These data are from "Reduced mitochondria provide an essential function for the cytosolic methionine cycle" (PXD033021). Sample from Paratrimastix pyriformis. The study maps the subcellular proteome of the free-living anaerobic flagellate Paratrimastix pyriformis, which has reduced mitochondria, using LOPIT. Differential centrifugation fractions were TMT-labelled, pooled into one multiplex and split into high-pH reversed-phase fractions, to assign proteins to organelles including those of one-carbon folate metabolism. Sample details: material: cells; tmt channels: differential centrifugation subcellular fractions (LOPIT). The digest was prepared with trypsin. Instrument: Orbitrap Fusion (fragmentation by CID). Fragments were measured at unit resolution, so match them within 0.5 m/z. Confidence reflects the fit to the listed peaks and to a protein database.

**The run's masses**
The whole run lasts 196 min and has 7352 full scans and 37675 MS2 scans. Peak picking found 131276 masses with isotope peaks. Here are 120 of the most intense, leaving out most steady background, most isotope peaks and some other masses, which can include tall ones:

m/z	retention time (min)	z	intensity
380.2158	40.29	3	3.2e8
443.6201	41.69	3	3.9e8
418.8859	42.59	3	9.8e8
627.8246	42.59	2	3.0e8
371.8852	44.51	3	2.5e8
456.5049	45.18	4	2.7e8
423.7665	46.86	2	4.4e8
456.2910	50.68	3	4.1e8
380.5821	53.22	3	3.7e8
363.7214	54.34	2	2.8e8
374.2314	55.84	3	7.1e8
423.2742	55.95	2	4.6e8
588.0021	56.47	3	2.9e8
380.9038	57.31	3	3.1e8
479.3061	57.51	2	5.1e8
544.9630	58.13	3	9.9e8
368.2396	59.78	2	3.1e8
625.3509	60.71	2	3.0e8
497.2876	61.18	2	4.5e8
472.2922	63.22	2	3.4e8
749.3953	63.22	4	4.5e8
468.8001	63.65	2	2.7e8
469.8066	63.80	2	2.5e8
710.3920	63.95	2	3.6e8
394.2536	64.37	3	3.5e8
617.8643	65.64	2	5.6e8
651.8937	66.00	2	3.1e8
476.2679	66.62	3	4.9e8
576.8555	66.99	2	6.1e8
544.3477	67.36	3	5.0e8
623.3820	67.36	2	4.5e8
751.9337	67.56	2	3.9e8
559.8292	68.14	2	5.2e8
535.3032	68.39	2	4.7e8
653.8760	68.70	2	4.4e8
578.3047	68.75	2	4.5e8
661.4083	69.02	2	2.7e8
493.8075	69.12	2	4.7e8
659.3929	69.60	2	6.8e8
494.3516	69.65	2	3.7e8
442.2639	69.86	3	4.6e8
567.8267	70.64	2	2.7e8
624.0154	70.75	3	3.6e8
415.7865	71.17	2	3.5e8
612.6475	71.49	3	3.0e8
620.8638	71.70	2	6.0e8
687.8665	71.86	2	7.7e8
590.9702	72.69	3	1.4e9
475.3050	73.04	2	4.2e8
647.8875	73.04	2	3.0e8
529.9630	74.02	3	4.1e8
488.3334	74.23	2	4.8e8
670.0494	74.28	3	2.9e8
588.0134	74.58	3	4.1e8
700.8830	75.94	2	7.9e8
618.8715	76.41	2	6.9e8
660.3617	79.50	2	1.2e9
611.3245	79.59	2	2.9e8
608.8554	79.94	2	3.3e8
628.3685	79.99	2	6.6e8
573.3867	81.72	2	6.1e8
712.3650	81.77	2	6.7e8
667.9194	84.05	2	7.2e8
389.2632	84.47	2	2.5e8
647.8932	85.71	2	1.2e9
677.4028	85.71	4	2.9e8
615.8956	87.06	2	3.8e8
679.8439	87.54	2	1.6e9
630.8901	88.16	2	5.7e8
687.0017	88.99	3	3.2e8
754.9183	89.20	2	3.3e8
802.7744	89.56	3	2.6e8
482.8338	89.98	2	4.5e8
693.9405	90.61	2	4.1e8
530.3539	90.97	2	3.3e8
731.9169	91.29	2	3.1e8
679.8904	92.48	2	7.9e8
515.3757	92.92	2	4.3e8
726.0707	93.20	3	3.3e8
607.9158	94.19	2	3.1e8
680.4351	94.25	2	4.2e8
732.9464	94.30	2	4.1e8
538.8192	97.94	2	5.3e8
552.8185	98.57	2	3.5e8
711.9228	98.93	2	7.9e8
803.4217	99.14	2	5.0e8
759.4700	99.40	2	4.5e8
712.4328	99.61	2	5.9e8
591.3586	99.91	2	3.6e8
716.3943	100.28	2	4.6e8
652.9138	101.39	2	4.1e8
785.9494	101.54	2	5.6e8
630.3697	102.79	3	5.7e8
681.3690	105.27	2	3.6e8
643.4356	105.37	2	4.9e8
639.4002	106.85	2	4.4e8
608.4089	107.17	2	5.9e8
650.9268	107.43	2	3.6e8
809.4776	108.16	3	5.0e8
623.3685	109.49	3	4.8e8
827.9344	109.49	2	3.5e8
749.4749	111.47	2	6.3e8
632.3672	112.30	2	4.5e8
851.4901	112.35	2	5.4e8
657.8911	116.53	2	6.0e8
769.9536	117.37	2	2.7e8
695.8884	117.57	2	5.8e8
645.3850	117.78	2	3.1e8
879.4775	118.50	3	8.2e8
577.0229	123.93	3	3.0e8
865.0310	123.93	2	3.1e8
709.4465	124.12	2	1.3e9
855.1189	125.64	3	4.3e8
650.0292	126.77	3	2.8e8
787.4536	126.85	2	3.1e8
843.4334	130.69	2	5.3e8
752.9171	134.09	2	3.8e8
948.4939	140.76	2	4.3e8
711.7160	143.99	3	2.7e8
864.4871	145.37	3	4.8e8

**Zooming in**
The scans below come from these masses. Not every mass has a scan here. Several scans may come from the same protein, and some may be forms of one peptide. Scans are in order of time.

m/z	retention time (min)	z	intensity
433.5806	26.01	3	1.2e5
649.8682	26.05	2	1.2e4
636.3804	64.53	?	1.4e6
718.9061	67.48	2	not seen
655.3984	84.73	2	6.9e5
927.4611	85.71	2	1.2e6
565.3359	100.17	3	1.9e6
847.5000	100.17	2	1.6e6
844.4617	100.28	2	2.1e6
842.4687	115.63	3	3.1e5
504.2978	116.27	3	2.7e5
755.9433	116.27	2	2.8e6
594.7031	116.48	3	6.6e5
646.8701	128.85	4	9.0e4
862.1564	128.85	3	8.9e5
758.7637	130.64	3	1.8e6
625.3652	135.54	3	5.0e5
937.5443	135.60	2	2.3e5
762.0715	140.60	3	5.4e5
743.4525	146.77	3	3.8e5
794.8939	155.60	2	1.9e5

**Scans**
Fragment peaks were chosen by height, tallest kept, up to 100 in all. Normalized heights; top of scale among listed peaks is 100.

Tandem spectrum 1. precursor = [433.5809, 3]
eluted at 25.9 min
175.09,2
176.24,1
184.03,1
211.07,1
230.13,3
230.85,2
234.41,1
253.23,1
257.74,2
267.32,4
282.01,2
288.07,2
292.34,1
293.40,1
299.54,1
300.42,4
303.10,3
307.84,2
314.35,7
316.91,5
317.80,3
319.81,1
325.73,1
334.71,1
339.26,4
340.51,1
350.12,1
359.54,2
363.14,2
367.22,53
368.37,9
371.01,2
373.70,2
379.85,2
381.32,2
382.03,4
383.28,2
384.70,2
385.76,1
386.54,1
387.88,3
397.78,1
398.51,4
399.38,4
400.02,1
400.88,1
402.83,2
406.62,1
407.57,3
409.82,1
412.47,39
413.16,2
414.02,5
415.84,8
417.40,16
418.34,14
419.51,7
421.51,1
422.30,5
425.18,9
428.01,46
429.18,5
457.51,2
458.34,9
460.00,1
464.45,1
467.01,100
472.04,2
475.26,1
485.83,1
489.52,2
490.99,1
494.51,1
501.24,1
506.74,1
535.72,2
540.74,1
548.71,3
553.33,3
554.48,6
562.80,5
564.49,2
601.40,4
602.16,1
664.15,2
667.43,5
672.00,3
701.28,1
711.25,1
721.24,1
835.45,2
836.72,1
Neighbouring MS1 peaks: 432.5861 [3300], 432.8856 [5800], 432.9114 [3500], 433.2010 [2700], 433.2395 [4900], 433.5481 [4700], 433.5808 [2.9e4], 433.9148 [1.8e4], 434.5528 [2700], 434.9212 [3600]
Best candidate: (+229.16)-HPPANQHLR (99%)
Peak labels: 467.01 -> y8++, 367.22 -> b1, 428.01 -> precursor-H2O+++, 425.18 -> y3, 368.37 -> b1 iso1, 667.43 -> y5, 562.80 -> b8++, 316.91 -> b4++, 339.26 -> a1, 553.33 -> y4, 175.09 -> y1, 373.70 -> b5++

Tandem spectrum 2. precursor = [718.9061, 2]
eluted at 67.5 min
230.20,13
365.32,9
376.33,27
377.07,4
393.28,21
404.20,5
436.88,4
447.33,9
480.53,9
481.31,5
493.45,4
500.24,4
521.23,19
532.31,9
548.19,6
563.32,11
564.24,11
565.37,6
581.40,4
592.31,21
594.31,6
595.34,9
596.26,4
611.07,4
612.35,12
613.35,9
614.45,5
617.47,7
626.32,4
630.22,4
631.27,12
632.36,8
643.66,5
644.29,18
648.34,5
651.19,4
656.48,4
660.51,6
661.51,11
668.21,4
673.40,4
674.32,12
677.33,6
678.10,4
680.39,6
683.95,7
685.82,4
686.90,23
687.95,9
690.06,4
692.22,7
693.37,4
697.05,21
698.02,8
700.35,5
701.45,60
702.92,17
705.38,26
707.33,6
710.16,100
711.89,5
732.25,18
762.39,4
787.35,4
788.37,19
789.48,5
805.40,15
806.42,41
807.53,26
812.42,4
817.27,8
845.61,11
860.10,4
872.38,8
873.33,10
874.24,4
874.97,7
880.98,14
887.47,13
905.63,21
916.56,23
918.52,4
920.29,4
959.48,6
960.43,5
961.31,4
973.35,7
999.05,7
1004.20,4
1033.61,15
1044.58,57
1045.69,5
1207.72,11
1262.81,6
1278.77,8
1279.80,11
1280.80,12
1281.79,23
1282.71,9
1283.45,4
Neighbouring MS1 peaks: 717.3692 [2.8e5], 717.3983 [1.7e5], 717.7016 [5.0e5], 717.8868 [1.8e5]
Best candidate: (+229.16)-YQALTVQQTR (99%)
Peak labels: 710.16 -> precursor-H2O++, 1044.58 -> y9, 806.42 -> b5, 807.53 -> b5 iso1, 705.38 -> b4, 916.56 -> y8, 905.63 -> b6, 592.31 -> b3, 393.28 -> b1, 521.23 -> b2, 788.37 -> b5-H2O, 732.25 -> y6, 1033.61 -> b7, 887.47 -> b6-H2O, 631.27 -> y5, 845.61 -> y7, 564.24 -> a3, 365.32 -> a1, 532.31 -> y4, 677.33 -> a4, 1262.81 -> b9, 1045.69 -> y9 iso1, 404.20 -> y3

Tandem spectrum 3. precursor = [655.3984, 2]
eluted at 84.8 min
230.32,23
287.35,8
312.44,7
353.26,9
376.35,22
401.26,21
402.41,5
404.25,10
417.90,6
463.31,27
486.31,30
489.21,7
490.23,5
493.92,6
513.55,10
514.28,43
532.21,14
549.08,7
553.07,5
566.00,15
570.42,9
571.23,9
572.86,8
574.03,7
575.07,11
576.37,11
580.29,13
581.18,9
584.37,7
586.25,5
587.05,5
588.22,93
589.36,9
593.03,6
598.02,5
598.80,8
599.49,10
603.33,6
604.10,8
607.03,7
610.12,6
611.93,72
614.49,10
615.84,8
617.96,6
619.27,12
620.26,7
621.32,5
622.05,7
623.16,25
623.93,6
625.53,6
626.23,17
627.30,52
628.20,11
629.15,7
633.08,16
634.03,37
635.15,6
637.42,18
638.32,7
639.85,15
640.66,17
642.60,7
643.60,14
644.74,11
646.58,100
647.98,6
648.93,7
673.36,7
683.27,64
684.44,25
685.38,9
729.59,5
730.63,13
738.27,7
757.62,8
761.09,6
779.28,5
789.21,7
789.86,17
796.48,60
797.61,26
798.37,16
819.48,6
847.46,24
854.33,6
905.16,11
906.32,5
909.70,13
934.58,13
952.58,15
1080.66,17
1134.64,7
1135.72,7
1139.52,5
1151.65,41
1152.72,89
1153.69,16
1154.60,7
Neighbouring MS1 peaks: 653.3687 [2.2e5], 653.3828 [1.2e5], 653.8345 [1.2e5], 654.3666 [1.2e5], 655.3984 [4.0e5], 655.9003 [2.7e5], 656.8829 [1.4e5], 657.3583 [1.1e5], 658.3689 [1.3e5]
Best candidate: (+229.16)-GNILGYSK(+229.16) (99%)
Peak labels: 646.58 -> precursor-H2O++, 683.27 -> y4, 796.48 -> y5, 627.30 -> b4, 514.28 -> b3, 486.31 -> a3, 463.31 -> y2, 797.61 -> y5 iso1, 847.46 -> b6, 376.35 -> y1, 401.26 -> b2, 626.23 -> y3, 909.70 -> y6, 934.58 -> b7, 628.20 -> b4 iso1, 819.48 -> a6, 402.41 -> b2 iso1

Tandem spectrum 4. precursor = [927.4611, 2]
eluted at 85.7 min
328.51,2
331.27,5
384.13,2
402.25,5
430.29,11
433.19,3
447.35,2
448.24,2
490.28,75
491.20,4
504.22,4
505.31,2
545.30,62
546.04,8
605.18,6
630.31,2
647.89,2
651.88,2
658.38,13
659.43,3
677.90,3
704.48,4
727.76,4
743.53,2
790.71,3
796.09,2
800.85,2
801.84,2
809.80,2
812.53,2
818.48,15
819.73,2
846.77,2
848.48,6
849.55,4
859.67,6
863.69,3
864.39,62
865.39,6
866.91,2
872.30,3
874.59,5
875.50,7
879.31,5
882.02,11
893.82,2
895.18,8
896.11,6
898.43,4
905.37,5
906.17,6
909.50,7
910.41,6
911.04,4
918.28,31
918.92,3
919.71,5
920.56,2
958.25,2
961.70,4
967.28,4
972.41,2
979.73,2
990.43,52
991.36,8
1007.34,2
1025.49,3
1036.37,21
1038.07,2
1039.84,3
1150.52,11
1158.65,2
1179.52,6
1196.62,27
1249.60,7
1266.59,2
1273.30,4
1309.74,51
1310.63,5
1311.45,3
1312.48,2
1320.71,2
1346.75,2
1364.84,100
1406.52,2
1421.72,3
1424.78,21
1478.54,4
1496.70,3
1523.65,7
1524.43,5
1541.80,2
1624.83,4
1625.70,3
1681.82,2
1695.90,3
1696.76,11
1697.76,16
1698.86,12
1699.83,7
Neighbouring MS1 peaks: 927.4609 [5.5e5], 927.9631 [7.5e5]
Best candidate: (+229.16)-TVDLC(+57.02)GDC(+57.02)VDGGK(+229.16) (99%)
Peak labels: 1364.84 -> b10, 490.28 -> y3, 545.30 -> b3, 864.39 -> y6, 990.43 -> b7, 1309.74 -> y10, 918.28 -> precursor-H2O++, 1196.62 -> y9, 1036.37 -> y8, 1424.78 -> y11, 818.48 -> b5, 658.38 -> b4, 1150.52 -> b8, 430.29 -> b2, 991.36 -> b7 iso1, 1523.65 -> y12, 1249.60 -> b9, 875.50 -> b6, 1179.52 -> y9-NH3, 865.39 -> y6 iso1, 1310.63 -> y10 iso1, 402.25 -> a2, 331.27 -> b1, 491.20 -> y3 iso1, 704.48 -> y5, 1478.54 -> b12, 1421.72 -> b11, 659.43 -> b4 iso1, 972.41 -> b7-H2O

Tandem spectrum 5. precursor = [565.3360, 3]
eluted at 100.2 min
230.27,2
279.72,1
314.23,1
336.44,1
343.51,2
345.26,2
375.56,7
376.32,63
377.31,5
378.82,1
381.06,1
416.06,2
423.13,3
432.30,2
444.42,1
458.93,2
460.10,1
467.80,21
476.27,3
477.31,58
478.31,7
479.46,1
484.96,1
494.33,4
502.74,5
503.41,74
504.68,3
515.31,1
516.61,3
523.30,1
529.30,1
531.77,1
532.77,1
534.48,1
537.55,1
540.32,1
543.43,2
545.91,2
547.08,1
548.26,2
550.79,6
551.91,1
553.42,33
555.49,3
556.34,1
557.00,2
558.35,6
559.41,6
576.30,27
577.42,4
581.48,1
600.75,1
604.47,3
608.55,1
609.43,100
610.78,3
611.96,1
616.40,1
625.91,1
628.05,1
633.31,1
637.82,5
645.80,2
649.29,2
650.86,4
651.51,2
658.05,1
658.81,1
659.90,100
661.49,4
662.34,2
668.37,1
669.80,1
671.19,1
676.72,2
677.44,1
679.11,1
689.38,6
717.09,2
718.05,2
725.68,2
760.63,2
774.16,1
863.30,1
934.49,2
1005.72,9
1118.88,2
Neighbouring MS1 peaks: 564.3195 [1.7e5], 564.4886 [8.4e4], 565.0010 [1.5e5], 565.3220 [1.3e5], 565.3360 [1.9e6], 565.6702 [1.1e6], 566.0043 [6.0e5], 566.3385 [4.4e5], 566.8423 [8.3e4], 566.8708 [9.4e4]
Best candidate: (+229.16)-LTC(+57.02)STAAALVTK(+229.16) (99%)
Peak labels: 609.43 -> b10++, 659.90 -> b11++, 503.41 -> b8++, 376.32 -> y1, 477.31 -> y2, 576.30 -> y3 or a3, 467.80 -> b7++, 1005.72 -> b8, 478.31 -> y2 iso1, 550.79 -> b9-H2O++, 689.38 -> y4, 558.35 -> y3-H2O, 377.31 -> y1 iso1, 650.86 -> b11-H2O++, 604.47 -> b3, 545.91 -> y9++, 432.30 -> b6++, 345.26 -> y4++, 934.49 -> b7

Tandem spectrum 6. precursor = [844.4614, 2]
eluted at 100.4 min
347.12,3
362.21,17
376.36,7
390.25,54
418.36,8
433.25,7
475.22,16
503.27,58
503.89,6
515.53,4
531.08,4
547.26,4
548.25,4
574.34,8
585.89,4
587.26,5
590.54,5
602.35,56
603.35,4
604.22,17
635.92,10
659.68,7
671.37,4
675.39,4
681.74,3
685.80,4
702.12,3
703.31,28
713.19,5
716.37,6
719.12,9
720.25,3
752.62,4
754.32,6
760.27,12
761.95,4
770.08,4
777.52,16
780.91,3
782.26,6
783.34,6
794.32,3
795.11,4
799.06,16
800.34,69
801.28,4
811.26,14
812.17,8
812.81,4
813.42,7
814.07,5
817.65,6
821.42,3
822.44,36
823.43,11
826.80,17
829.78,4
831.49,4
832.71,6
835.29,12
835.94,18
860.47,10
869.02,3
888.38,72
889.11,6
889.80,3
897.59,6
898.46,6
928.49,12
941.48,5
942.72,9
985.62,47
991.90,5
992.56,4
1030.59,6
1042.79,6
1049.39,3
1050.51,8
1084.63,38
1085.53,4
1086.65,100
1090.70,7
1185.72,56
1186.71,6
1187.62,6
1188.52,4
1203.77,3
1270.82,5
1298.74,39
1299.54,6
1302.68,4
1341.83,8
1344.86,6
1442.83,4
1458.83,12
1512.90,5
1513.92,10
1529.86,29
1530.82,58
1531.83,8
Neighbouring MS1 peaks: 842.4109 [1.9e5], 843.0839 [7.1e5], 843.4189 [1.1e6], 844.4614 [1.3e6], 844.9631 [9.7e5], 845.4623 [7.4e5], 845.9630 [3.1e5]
Best candidate: (+229.16)-C(+57.02)LVTGQPVWATAR (99%)
Peak labels: 1086.65 -> y10, 888.38 -> b6, 800.34 -> y7, 503.27 -> b2, 1185.72 -> y11, 602.35 -> b3, 390.25 -> b1, 985.62 -> y9 or b7, 1298.74 -> y12, 1084.63 -> b8, 703.31 -> b4 or y6, 362.21 -> a1, 604.22 -> y5, 475.22 -> a2, 760.27 -> b5, 835.29 -> precursor-H2O++, 928.49 -> y8, 860.47 -> a6, 1513.92 -> b12, 1341.83 -> b10, 418.36 -> y4, 574.34 -> a3, 783.34 -> y7-NH3, 1186.71 -> y11 iso1, 587.26 -> y5-NH3, 1270.82 -> b9, 603.35 -> b3 iso1, 675.39 -> a4, 1442.83 -> b11, 801.28 -> y7 iso1, 1085.53 -> b8 iso1, 347.12 -> y3

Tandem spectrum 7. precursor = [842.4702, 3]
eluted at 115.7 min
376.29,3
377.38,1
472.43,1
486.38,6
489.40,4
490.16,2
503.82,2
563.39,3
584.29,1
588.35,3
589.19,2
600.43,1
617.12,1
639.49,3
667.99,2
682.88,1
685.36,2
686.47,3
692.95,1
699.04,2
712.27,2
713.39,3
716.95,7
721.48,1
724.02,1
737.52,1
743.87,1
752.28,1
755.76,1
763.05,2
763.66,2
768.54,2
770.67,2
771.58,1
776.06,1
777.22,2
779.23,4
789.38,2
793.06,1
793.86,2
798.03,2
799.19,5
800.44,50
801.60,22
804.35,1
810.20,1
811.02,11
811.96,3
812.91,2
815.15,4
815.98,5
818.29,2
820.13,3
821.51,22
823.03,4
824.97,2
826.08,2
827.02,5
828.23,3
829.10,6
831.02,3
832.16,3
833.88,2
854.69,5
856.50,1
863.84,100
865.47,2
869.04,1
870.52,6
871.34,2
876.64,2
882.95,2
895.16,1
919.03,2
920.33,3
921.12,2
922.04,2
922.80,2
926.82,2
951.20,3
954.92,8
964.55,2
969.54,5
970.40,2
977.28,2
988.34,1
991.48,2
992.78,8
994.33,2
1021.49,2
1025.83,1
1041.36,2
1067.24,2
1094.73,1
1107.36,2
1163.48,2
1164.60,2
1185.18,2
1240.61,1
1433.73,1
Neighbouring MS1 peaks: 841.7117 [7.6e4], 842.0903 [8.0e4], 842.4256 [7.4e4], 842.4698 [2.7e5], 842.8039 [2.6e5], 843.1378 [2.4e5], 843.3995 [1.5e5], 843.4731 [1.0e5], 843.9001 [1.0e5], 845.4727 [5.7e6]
Best candidate: (+229.16)-QLLTDPPVGPDGHVALAEPLTR (99%)
Peak labels: 863.84 -> b15++ or y17++, 800.44 -> b5, 801.60 -> b5 iso1, 716.95 -> y14++, 870.52 -> y8, 486.38 -> y4, 969.54 -> y9, 815.15 -> y16++, 686.47 -> y6, 871.34 -> y8 iso1, 1163.48 -> y11, 685.36 -> b4, 970.40 -> y9 iso1, 1164.60 -> y11 iso1

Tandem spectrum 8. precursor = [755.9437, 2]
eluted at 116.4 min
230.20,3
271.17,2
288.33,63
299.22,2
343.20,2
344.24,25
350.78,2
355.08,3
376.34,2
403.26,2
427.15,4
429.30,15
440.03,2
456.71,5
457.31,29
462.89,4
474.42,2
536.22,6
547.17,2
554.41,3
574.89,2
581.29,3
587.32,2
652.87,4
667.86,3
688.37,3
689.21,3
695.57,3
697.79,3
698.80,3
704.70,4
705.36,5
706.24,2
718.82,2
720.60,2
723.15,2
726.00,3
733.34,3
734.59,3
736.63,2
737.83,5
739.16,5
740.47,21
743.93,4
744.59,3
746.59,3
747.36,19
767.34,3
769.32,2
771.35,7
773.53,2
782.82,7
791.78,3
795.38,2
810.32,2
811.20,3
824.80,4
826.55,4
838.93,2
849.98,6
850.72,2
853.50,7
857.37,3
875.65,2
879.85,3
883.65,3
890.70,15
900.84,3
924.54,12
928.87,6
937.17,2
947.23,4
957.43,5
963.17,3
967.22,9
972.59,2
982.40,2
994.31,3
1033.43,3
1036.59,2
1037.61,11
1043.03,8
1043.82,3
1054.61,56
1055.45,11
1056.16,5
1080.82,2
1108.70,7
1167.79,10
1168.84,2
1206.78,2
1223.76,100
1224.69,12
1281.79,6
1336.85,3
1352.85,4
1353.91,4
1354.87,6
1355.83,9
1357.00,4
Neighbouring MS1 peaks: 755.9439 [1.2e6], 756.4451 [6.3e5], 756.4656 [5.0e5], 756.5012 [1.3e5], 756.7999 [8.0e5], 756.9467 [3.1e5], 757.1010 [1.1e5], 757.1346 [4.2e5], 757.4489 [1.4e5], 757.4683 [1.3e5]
Best candidate: (+229.16)-NLPGEIAIADLR (99%)
Peak labels: 1223.76 -> b10, 288.33 -> y2, 1054.61 -> y10, 457.31 -> b2, 344.24 -> b1, 740.47 -> b5, 429.30 -> a2, 924.54 -> b7, 1224.69 -> b10 iso1, 1037.61 -> b8, 1055.45 -> y10 iso1, 1167.79 -> y11, 1108.70 -> b9, 853.50 -> b6, 554.41 -> b3, 1336.85 -> b11, 587.32 -> y5, 1168.84 -> y11 iso1, 403.26 -> y3, 1036.59 -> y10-H2O, 271.17 -> y2-NH3, 474.42 -> y4

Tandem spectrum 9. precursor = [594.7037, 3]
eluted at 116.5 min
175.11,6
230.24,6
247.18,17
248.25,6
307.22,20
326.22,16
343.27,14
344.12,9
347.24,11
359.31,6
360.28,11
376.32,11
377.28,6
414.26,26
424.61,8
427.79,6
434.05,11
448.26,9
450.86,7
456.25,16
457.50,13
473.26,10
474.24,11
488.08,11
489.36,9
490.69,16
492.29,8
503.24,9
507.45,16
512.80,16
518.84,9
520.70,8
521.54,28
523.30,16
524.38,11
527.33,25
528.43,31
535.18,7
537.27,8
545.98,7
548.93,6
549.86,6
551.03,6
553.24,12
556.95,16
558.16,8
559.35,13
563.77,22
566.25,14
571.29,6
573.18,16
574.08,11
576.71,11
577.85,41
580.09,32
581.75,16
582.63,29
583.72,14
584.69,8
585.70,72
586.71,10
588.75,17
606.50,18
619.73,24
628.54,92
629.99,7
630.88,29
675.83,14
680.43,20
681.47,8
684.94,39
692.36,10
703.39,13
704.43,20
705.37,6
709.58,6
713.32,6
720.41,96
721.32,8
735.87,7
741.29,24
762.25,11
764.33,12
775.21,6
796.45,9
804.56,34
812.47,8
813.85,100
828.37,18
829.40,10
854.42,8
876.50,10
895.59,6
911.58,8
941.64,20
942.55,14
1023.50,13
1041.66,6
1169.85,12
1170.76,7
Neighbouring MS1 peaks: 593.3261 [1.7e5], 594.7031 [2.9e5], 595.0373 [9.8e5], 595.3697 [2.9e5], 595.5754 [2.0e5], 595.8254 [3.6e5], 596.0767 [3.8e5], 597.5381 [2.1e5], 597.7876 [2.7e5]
Best candidate: (+229.16)-NLRPAFLLTLAPAR (99%)
Peak labels: 720.41 -> b11++ or y13++, 628.54 -> b9++ or y6, 585.70 -> y11++, 577.85 -> b8++, 684.94 -> b10++, 804.56 -> b13++, 521.54 -> b7++, 414.26 -> y4, 527.33 -> y5, 741.29 -> y7, 307.22 -> b3++, 326.22 -> y3-NH3, 343.27 -> y3, 457.50 -> b2, 1169.85 -> y11, 692.36 -> b4-H2O, 854.42 -> y8, 492.29 -> y9-H2O++, 911.58 -> b6-NH3, 1170.76 -> y11 iso1, 427.79 -> y8++, 175.11 -> y1, 1041.66 -> b7

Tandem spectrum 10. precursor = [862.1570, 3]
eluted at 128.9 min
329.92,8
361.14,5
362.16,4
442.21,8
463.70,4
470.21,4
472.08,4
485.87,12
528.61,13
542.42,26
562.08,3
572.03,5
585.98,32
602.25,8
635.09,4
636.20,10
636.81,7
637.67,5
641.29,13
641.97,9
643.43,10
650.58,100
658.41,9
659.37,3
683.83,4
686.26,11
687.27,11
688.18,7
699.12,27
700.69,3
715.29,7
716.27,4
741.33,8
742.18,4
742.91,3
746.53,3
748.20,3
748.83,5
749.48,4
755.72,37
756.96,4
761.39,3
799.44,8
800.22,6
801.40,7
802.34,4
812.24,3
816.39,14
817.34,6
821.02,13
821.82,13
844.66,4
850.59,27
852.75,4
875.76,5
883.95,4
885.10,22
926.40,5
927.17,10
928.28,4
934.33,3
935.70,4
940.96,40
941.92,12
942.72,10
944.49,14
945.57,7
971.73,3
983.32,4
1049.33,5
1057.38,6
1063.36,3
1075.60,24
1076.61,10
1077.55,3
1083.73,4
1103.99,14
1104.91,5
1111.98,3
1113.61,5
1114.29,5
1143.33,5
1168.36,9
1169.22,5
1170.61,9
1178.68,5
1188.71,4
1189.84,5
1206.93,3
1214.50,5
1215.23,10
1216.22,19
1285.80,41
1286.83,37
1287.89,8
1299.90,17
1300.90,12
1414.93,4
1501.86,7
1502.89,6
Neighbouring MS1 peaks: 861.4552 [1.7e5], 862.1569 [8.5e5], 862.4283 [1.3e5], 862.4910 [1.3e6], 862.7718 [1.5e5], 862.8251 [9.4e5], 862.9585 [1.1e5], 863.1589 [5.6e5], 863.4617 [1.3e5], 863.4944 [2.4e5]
Best candidate: (+229.16)-AK(+229.16)PQSLSEPIMQTLNELAR (99%)
Peak labels: 650.58 -> b8++, 1285.80 -> y11, 755.72 -> b10++ or b3, 1286.83 -> y11 iso1, 585.98 -> b7++, 699.12 -> b9++ or y12-H2O++, 542.42 -> b6++, 1075.60 -> y9, 885.10 -> b12++, 1299.90 -> b8, 816.39 -> y7, 944.49 -> y8, 821.02 -> b11++, 485.87 -> b5++, 1300.90 -> b8 iso1, 1076.61 -> y9 iso1, 643.43 -> y11++, 658.41 -> b2, 602.25 -> y5, 329.92 -> b2++, 442.21 -> b4++, 1501.86 -> y13, 945.57 -> y8 iso1, 817.34 -> y7 iso1, 1502.89 -> y13 iso1, 1049.33 -> b15++, 1414.93 -> y12, 935.70 -> b13++, 1188.71 -> y10, 1083.73 -> b6, 659.37 -> b2 iso1

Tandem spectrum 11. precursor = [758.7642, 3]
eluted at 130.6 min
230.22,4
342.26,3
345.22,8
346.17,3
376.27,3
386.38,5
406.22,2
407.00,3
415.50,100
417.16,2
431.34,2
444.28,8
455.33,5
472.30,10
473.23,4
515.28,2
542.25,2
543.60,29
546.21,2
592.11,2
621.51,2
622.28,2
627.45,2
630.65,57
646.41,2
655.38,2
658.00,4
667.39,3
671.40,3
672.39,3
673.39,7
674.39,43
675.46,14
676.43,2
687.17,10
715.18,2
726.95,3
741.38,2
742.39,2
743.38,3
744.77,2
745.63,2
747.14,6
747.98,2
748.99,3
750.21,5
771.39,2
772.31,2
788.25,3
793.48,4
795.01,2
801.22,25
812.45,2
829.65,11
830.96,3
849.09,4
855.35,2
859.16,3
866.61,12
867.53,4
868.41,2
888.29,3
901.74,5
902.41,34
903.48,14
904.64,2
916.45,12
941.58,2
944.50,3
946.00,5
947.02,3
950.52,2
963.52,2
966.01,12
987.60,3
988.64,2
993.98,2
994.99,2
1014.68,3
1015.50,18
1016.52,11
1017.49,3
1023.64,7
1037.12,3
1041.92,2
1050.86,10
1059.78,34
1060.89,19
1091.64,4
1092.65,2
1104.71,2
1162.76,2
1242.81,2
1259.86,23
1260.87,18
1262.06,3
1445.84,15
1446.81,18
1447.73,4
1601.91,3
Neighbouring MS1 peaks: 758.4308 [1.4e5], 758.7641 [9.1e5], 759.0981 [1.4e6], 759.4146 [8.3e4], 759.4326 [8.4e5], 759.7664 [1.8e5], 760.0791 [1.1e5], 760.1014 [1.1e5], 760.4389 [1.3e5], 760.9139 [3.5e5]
Best candidate: (+229.16)-DVVMPMLPAFDK(+229.16)PSIR (99%)
Peak labels: 415.50 -> y5++, 630.65 -> y9++, 674.39 -> b4, 902.41 -> b6 or b12++, 543.60 -> b3, 801.22 -> y12++, 1259.86 -> y9, 1015.50 -> b7, 1260.87 -> y9 iso1, 1445.84 -> b11, 675.46 -> b4 iso1, 916.45 -> y14++, 866.61 -> y13++, 966.01 -> y15++, 829.65 -> y5, 1016.52 -> b7 iso1, 472.30 -> y4, 1050.86 -> b15++, 687.17 -> y10++, 444.28 -> b2, 345.22 -> b1, 455.33 -> y4-NH3, 473.23 -> y4 iso1, 1091.64 -> y7, 944.50 -> y6, 771.39 -> b5, 515.28 -> a3, 950.52 -> b13++, 1162.76 -> y8, 1092.65 -> y7 iso1

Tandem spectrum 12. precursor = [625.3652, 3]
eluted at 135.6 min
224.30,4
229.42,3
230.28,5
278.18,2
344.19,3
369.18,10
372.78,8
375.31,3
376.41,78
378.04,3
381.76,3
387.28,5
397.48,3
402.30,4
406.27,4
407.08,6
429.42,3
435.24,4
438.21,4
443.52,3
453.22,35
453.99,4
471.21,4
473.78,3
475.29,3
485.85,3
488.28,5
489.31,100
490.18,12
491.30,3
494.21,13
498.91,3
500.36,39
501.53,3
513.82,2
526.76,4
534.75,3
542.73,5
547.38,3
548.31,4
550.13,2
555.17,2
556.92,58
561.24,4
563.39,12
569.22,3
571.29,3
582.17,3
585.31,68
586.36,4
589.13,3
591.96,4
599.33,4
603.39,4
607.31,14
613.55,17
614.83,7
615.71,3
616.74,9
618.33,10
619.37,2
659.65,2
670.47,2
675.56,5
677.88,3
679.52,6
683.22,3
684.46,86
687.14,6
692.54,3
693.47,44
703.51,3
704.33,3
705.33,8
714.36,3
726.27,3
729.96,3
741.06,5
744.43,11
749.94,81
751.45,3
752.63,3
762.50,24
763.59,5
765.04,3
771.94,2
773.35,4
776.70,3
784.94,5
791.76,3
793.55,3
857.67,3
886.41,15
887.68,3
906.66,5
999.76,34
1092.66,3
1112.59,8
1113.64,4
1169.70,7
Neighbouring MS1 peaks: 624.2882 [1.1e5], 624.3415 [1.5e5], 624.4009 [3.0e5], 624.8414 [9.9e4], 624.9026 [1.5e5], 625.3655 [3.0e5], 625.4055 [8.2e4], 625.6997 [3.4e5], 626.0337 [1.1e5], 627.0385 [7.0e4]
Best candidate: (+229.16)-QNWDLILGSELK(+229.16) (99%)
Peak labels: 489.31 -> y2, 684.46 -> b10-H2O++, 749.94 -> b11++, 376.41 -> y1, 585.31 -> b8++, 556.92 -> b7++, 693.47 -> b10++, 500.36 -> b6++, 762.50 -> y5, 886.41 -> b5, 490.18 -> y2 iso1, 744.43 -> y5-H2O, 618.33 -> y3, 1112.59 -> b7, 705.33 -> y4, 1169.70 -> b8, 763.59 -> y5 iso1, 773.35 -> b4, 438.21 -> y6++, 1113.64 -> b7 iso1, 619.37 -> y3 iso1

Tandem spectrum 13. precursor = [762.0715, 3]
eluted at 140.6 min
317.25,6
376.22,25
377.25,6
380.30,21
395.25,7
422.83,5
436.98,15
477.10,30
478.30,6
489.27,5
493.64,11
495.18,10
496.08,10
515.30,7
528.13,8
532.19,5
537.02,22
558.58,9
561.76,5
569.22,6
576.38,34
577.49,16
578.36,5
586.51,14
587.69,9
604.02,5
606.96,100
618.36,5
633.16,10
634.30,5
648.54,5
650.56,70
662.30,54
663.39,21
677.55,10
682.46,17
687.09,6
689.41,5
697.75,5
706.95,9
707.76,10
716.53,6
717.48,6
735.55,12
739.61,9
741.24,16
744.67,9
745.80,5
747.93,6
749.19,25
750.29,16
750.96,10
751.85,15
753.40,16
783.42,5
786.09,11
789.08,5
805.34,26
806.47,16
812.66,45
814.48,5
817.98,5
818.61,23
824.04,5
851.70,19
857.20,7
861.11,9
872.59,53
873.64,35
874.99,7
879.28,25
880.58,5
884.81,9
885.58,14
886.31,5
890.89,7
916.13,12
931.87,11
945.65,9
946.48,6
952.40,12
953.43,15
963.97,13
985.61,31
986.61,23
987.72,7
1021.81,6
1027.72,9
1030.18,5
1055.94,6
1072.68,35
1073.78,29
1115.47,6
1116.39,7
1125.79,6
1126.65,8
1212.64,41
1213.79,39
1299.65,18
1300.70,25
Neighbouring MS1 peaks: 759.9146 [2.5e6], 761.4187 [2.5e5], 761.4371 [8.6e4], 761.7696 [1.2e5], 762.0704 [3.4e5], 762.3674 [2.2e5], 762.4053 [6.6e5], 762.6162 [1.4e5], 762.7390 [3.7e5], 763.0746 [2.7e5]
Best candidate: (+229.16)-LTAFPLISPYFGDTHYGR (99%)
Peak labels: 606.96 -> y10++, 650.56 -> y11++, 662.30 -> b4, 872.59 -> b6, 1212.64 -> y10, 1213.79 -> y10 iso1, 873.64 -> b6 iso1, 1072.68 -> b8, 576.38 -> b9-H2O++, 985.61 -> b7, 1073.78 -> b8 iso1, 805.34 -> y7, 986.61 -> b7 iso1, 663.39 -> b4 iso1, 1299.65 -> y11, 806.47 -> y7 iso1, 885.58 -> y15++, 952.40 -> y8, 558.58 -> y9++, 945.65 -> b15++, 706.95 -> y12++, 395.25 -> y3, 1115.47 -> y9, 317.25 -> y5++, 532.19 -> y4

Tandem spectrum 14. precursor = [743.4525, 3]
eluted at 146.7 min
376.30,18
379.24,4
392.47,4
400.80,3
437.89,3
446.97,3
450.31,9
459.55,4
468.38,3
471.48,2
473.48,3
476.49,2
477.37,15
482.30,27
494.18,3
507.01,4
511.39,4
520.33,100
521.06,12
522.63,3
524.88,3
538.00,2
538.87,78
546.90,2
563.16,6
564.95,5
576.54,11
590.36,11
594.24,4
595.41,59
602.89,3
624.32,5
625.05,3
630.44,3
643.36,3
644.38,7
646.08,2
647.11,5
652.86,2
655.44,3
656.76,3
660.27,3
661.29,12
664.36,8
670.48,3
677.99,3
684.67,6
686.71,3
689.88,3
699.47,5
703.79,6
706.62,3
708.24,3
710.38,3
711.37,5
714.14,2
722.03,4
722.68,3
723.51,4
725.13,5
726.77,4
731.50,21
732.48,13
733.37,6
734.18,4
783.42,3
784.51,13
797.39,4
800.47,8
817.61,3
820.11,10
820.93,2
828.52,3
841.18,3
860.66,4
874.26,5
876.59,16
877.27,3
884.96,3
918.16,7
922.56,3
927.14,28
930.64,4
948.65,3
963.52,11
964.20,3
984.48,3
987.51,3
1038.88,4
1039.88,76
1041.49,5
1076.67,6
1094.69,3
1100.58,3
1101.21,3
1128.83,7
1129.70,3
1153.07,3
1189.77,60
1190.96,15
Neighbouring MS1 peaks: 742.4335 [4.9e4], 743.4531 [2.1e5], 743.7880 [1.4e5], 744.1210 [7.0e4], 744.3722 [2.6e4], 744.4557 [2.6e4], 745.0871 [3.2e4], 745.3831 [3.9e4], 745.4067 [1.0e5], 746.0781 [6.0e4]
Best candidate: (+229.16)-SQQVAGYLLPPLAAITK(+229.16) (99%)
Peak labels: 520.33 -> y8++, 538.87 -> b8++, 1039.88 -> y8, 1189.77 -> b9, 595.41 -> b9++, 927.14 -> b16++, 482.30 -> b7++, 376.30 -> y1, 876.59 -> b15++, 1190.96 -> b9 iso1, 477.37 -> y2, 784.51 -> b13++, 732.48 -> y5, 590.36 -> y3, 963.52 -> b7, 820.11 -> b14++, 800.47 -> b6, 1076.67 -> b8, 733.37 -> y5 iso1

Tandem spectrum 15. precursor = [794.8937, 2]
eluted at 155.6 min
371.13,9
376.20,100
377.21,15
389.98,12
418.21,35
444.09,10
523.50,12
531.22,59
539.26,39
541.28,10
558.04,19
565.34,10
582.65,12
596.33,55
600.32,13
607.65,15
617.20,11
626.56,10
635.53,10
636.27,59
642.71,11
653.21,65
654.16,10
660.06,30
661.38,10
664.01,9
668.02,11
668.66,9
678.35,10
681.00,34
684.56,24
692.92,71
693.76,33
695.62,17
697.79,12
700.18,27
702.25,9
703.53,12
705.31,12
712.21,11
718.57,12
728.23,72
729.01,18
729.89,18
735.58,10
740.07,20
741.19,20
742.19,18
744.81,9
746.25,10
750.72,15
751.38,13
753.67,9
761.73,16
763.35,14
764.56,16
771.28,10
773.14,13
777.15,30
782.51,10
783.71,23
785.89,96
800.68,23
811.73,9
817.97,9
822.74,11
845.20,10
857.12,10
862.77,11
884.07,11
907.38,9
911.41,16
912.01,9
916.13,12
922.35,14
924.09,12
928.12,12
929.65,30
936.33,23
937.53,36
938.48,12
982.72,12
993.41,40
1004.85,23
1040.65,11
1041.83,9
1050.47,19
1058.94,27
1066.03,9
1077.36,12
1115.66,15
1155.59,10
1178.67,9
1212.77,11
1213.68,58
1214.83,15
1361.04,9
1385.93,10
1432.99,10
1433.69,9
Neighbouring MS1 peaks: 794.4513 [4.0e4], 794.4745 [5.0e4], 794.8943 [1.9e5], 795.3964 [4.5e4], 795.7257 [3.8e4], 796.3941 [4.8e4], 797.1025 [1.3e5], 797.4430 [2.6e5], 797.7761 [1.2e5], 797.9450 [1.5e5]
Best candidate: (+42.01)-M(+15.99)DLLEEFGGYK(+229.16) (99%)
Peak labels: 376.20 -> y1, 785.89 -> precursor-H2O++, 653.21 -> y4, 531.22 -> b4, 1213.68 -> b10, 596.33 -> y3, 993.41 -> b8, 539.26 -> y2, 418.21 -> b3, 929.65 -> y6, 936.33 -> b7, 1050.47 -> b9, 1214.83 -> b10 iso1, 377.21 -> y1 iso1, 654.16 -> y4 iso1, 771.28 -> b6-H2O

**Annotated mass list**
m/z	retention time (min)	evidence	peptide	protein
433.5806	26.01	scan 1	(+229.16)-HPPANQHLR	F-box domain-containing protein (A0ABQ8URP7)
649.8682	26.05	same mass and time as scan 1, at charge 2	(+229.16)-HPPANQHLR	F-box domain-containing protein (A0ABQ8URP7)
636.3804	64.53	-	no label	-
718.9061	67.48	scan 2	(+229.16)-YQALTVQQTR	F-box domain-containing protein (A0ABQ8URP7)
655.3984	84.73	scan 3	(+229.16)-GNILGYSK(+229.16)	Membrane carrier 1 (B0F463)
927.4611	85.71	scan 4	(+229.16)-TVDLC(+57.02)GDC(+57.02)VDGGK(+229.16)	U-box domain-containing protein (A0ABQ8UQ88)
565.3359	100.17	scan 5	(+229.16)-LTC(+57.02)STAAALVTK(+229.16)	Membrane carrier 1 (B0F463)
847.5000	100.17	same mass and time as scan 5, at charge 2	(+229.16)-LTC(+57.02)STAAALVTK(+229.16)	Membrane carrier 1 (B0F463)
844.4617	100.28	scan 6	(+229.16)-C(+57.02)LVTGQPVWATAR	Membrane carrier 1 (B0F463)
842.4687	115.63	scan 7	(+229.16)-QLLTDPPVGPDGHVALAEPLTR	F-box domain-containing protein (A0ABQ8URP7)
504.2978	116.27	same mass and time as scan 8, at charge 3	(+229.16)-NLPGEIAIADLR	U-box domain-containing protein (A0ABQ8UQ88)
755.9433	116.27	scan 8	(+229.16)-NLPGEIAIADLR	U-box domain-containing protein (A0ABQ8UQ88)
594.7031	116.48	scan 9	(+229.16)-NLRPAFLLTLAPAR	Exportin-1/Importin-beta-like domain-containing protein (A0ABQ8UFC4)
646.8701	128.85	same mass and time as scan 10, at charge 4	(+229.16)-AK(+229.16)PQSLSEPIMQTLNELAR	U-box domain-containing protein (A0ABQ8UQ88)
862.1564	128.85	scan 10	(+229.16)-AK(+229.16)PQSLSEPIMQTLNELAR	U-box domain-containing protein (A0ABQ8UQ88)
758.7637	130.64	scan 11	(+229.16)-DVVMPMLPAFDK(+229.16)PSIR	U-box domain-containing protein (A0ABQ8UQ88)
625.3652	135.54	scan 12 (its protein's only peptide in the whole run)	(+229.16)-QNWDLILGSELK(+229.16)	Sugar O-acetyltransferase (A0ABQ8URL5) (rests on one peptide)
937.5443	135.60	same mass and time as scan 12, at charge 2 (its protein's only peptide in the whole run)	(+229.16)-QNWDLILGSELK(+229.16)	Sugar O-acetyltransferase (A0ABQ8URL5) (rests on one peptide)
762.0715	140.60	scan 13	(+229.16)-LTAFPLISPYFGDTHYGR	Membrane carrier 1 (B0F463)
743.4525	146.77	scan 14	(+229.16)-SQQVAGYLLPPLAAITK(+229.16)	Exportin-1/Importin-beta-like domain-containing protein (A0ABQ8UFC4)
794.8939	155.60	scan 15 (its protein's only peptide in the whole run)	(+42.01)-M(+15.99)DLLEEFGGYK(+229.16)	CNH domain-containing protein (A0ABQ8UPQ9) (rests on one peptide)

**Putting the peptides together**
- Scans 1, 2 and 7: 3 peptides of F-box domain-containing protein (PAPYR_4712, A0ABQ8URP7). These scans cover residues 297-318, 632-641 and 1671-1679 of its 1995 residues.
- Scans 3, 5, 6 and 13: 4 peptides of Membrane carrier 1 (PAPYR_10343, B0F463). These scans cover residues 8-19, 41-48, 78-95 and 209-221 of its 282 residues.
- Scans 4, 8, 10 and 11: 4 peptides of U-box domain-containing protein (PAPYR_4097, A0ABQ8UQ88). These scans cover residues 339-357, 491-502, 586-598 and 838-853 of its 917 residues.
- Scans 9 and 14: 2 peptides of Exportin-1/Importin-beta-like domain-containing protein (PAPYR_7513, A0ABQ8UFC4). These scans cover residues 422-438 and 840-853 of its 1301 residues.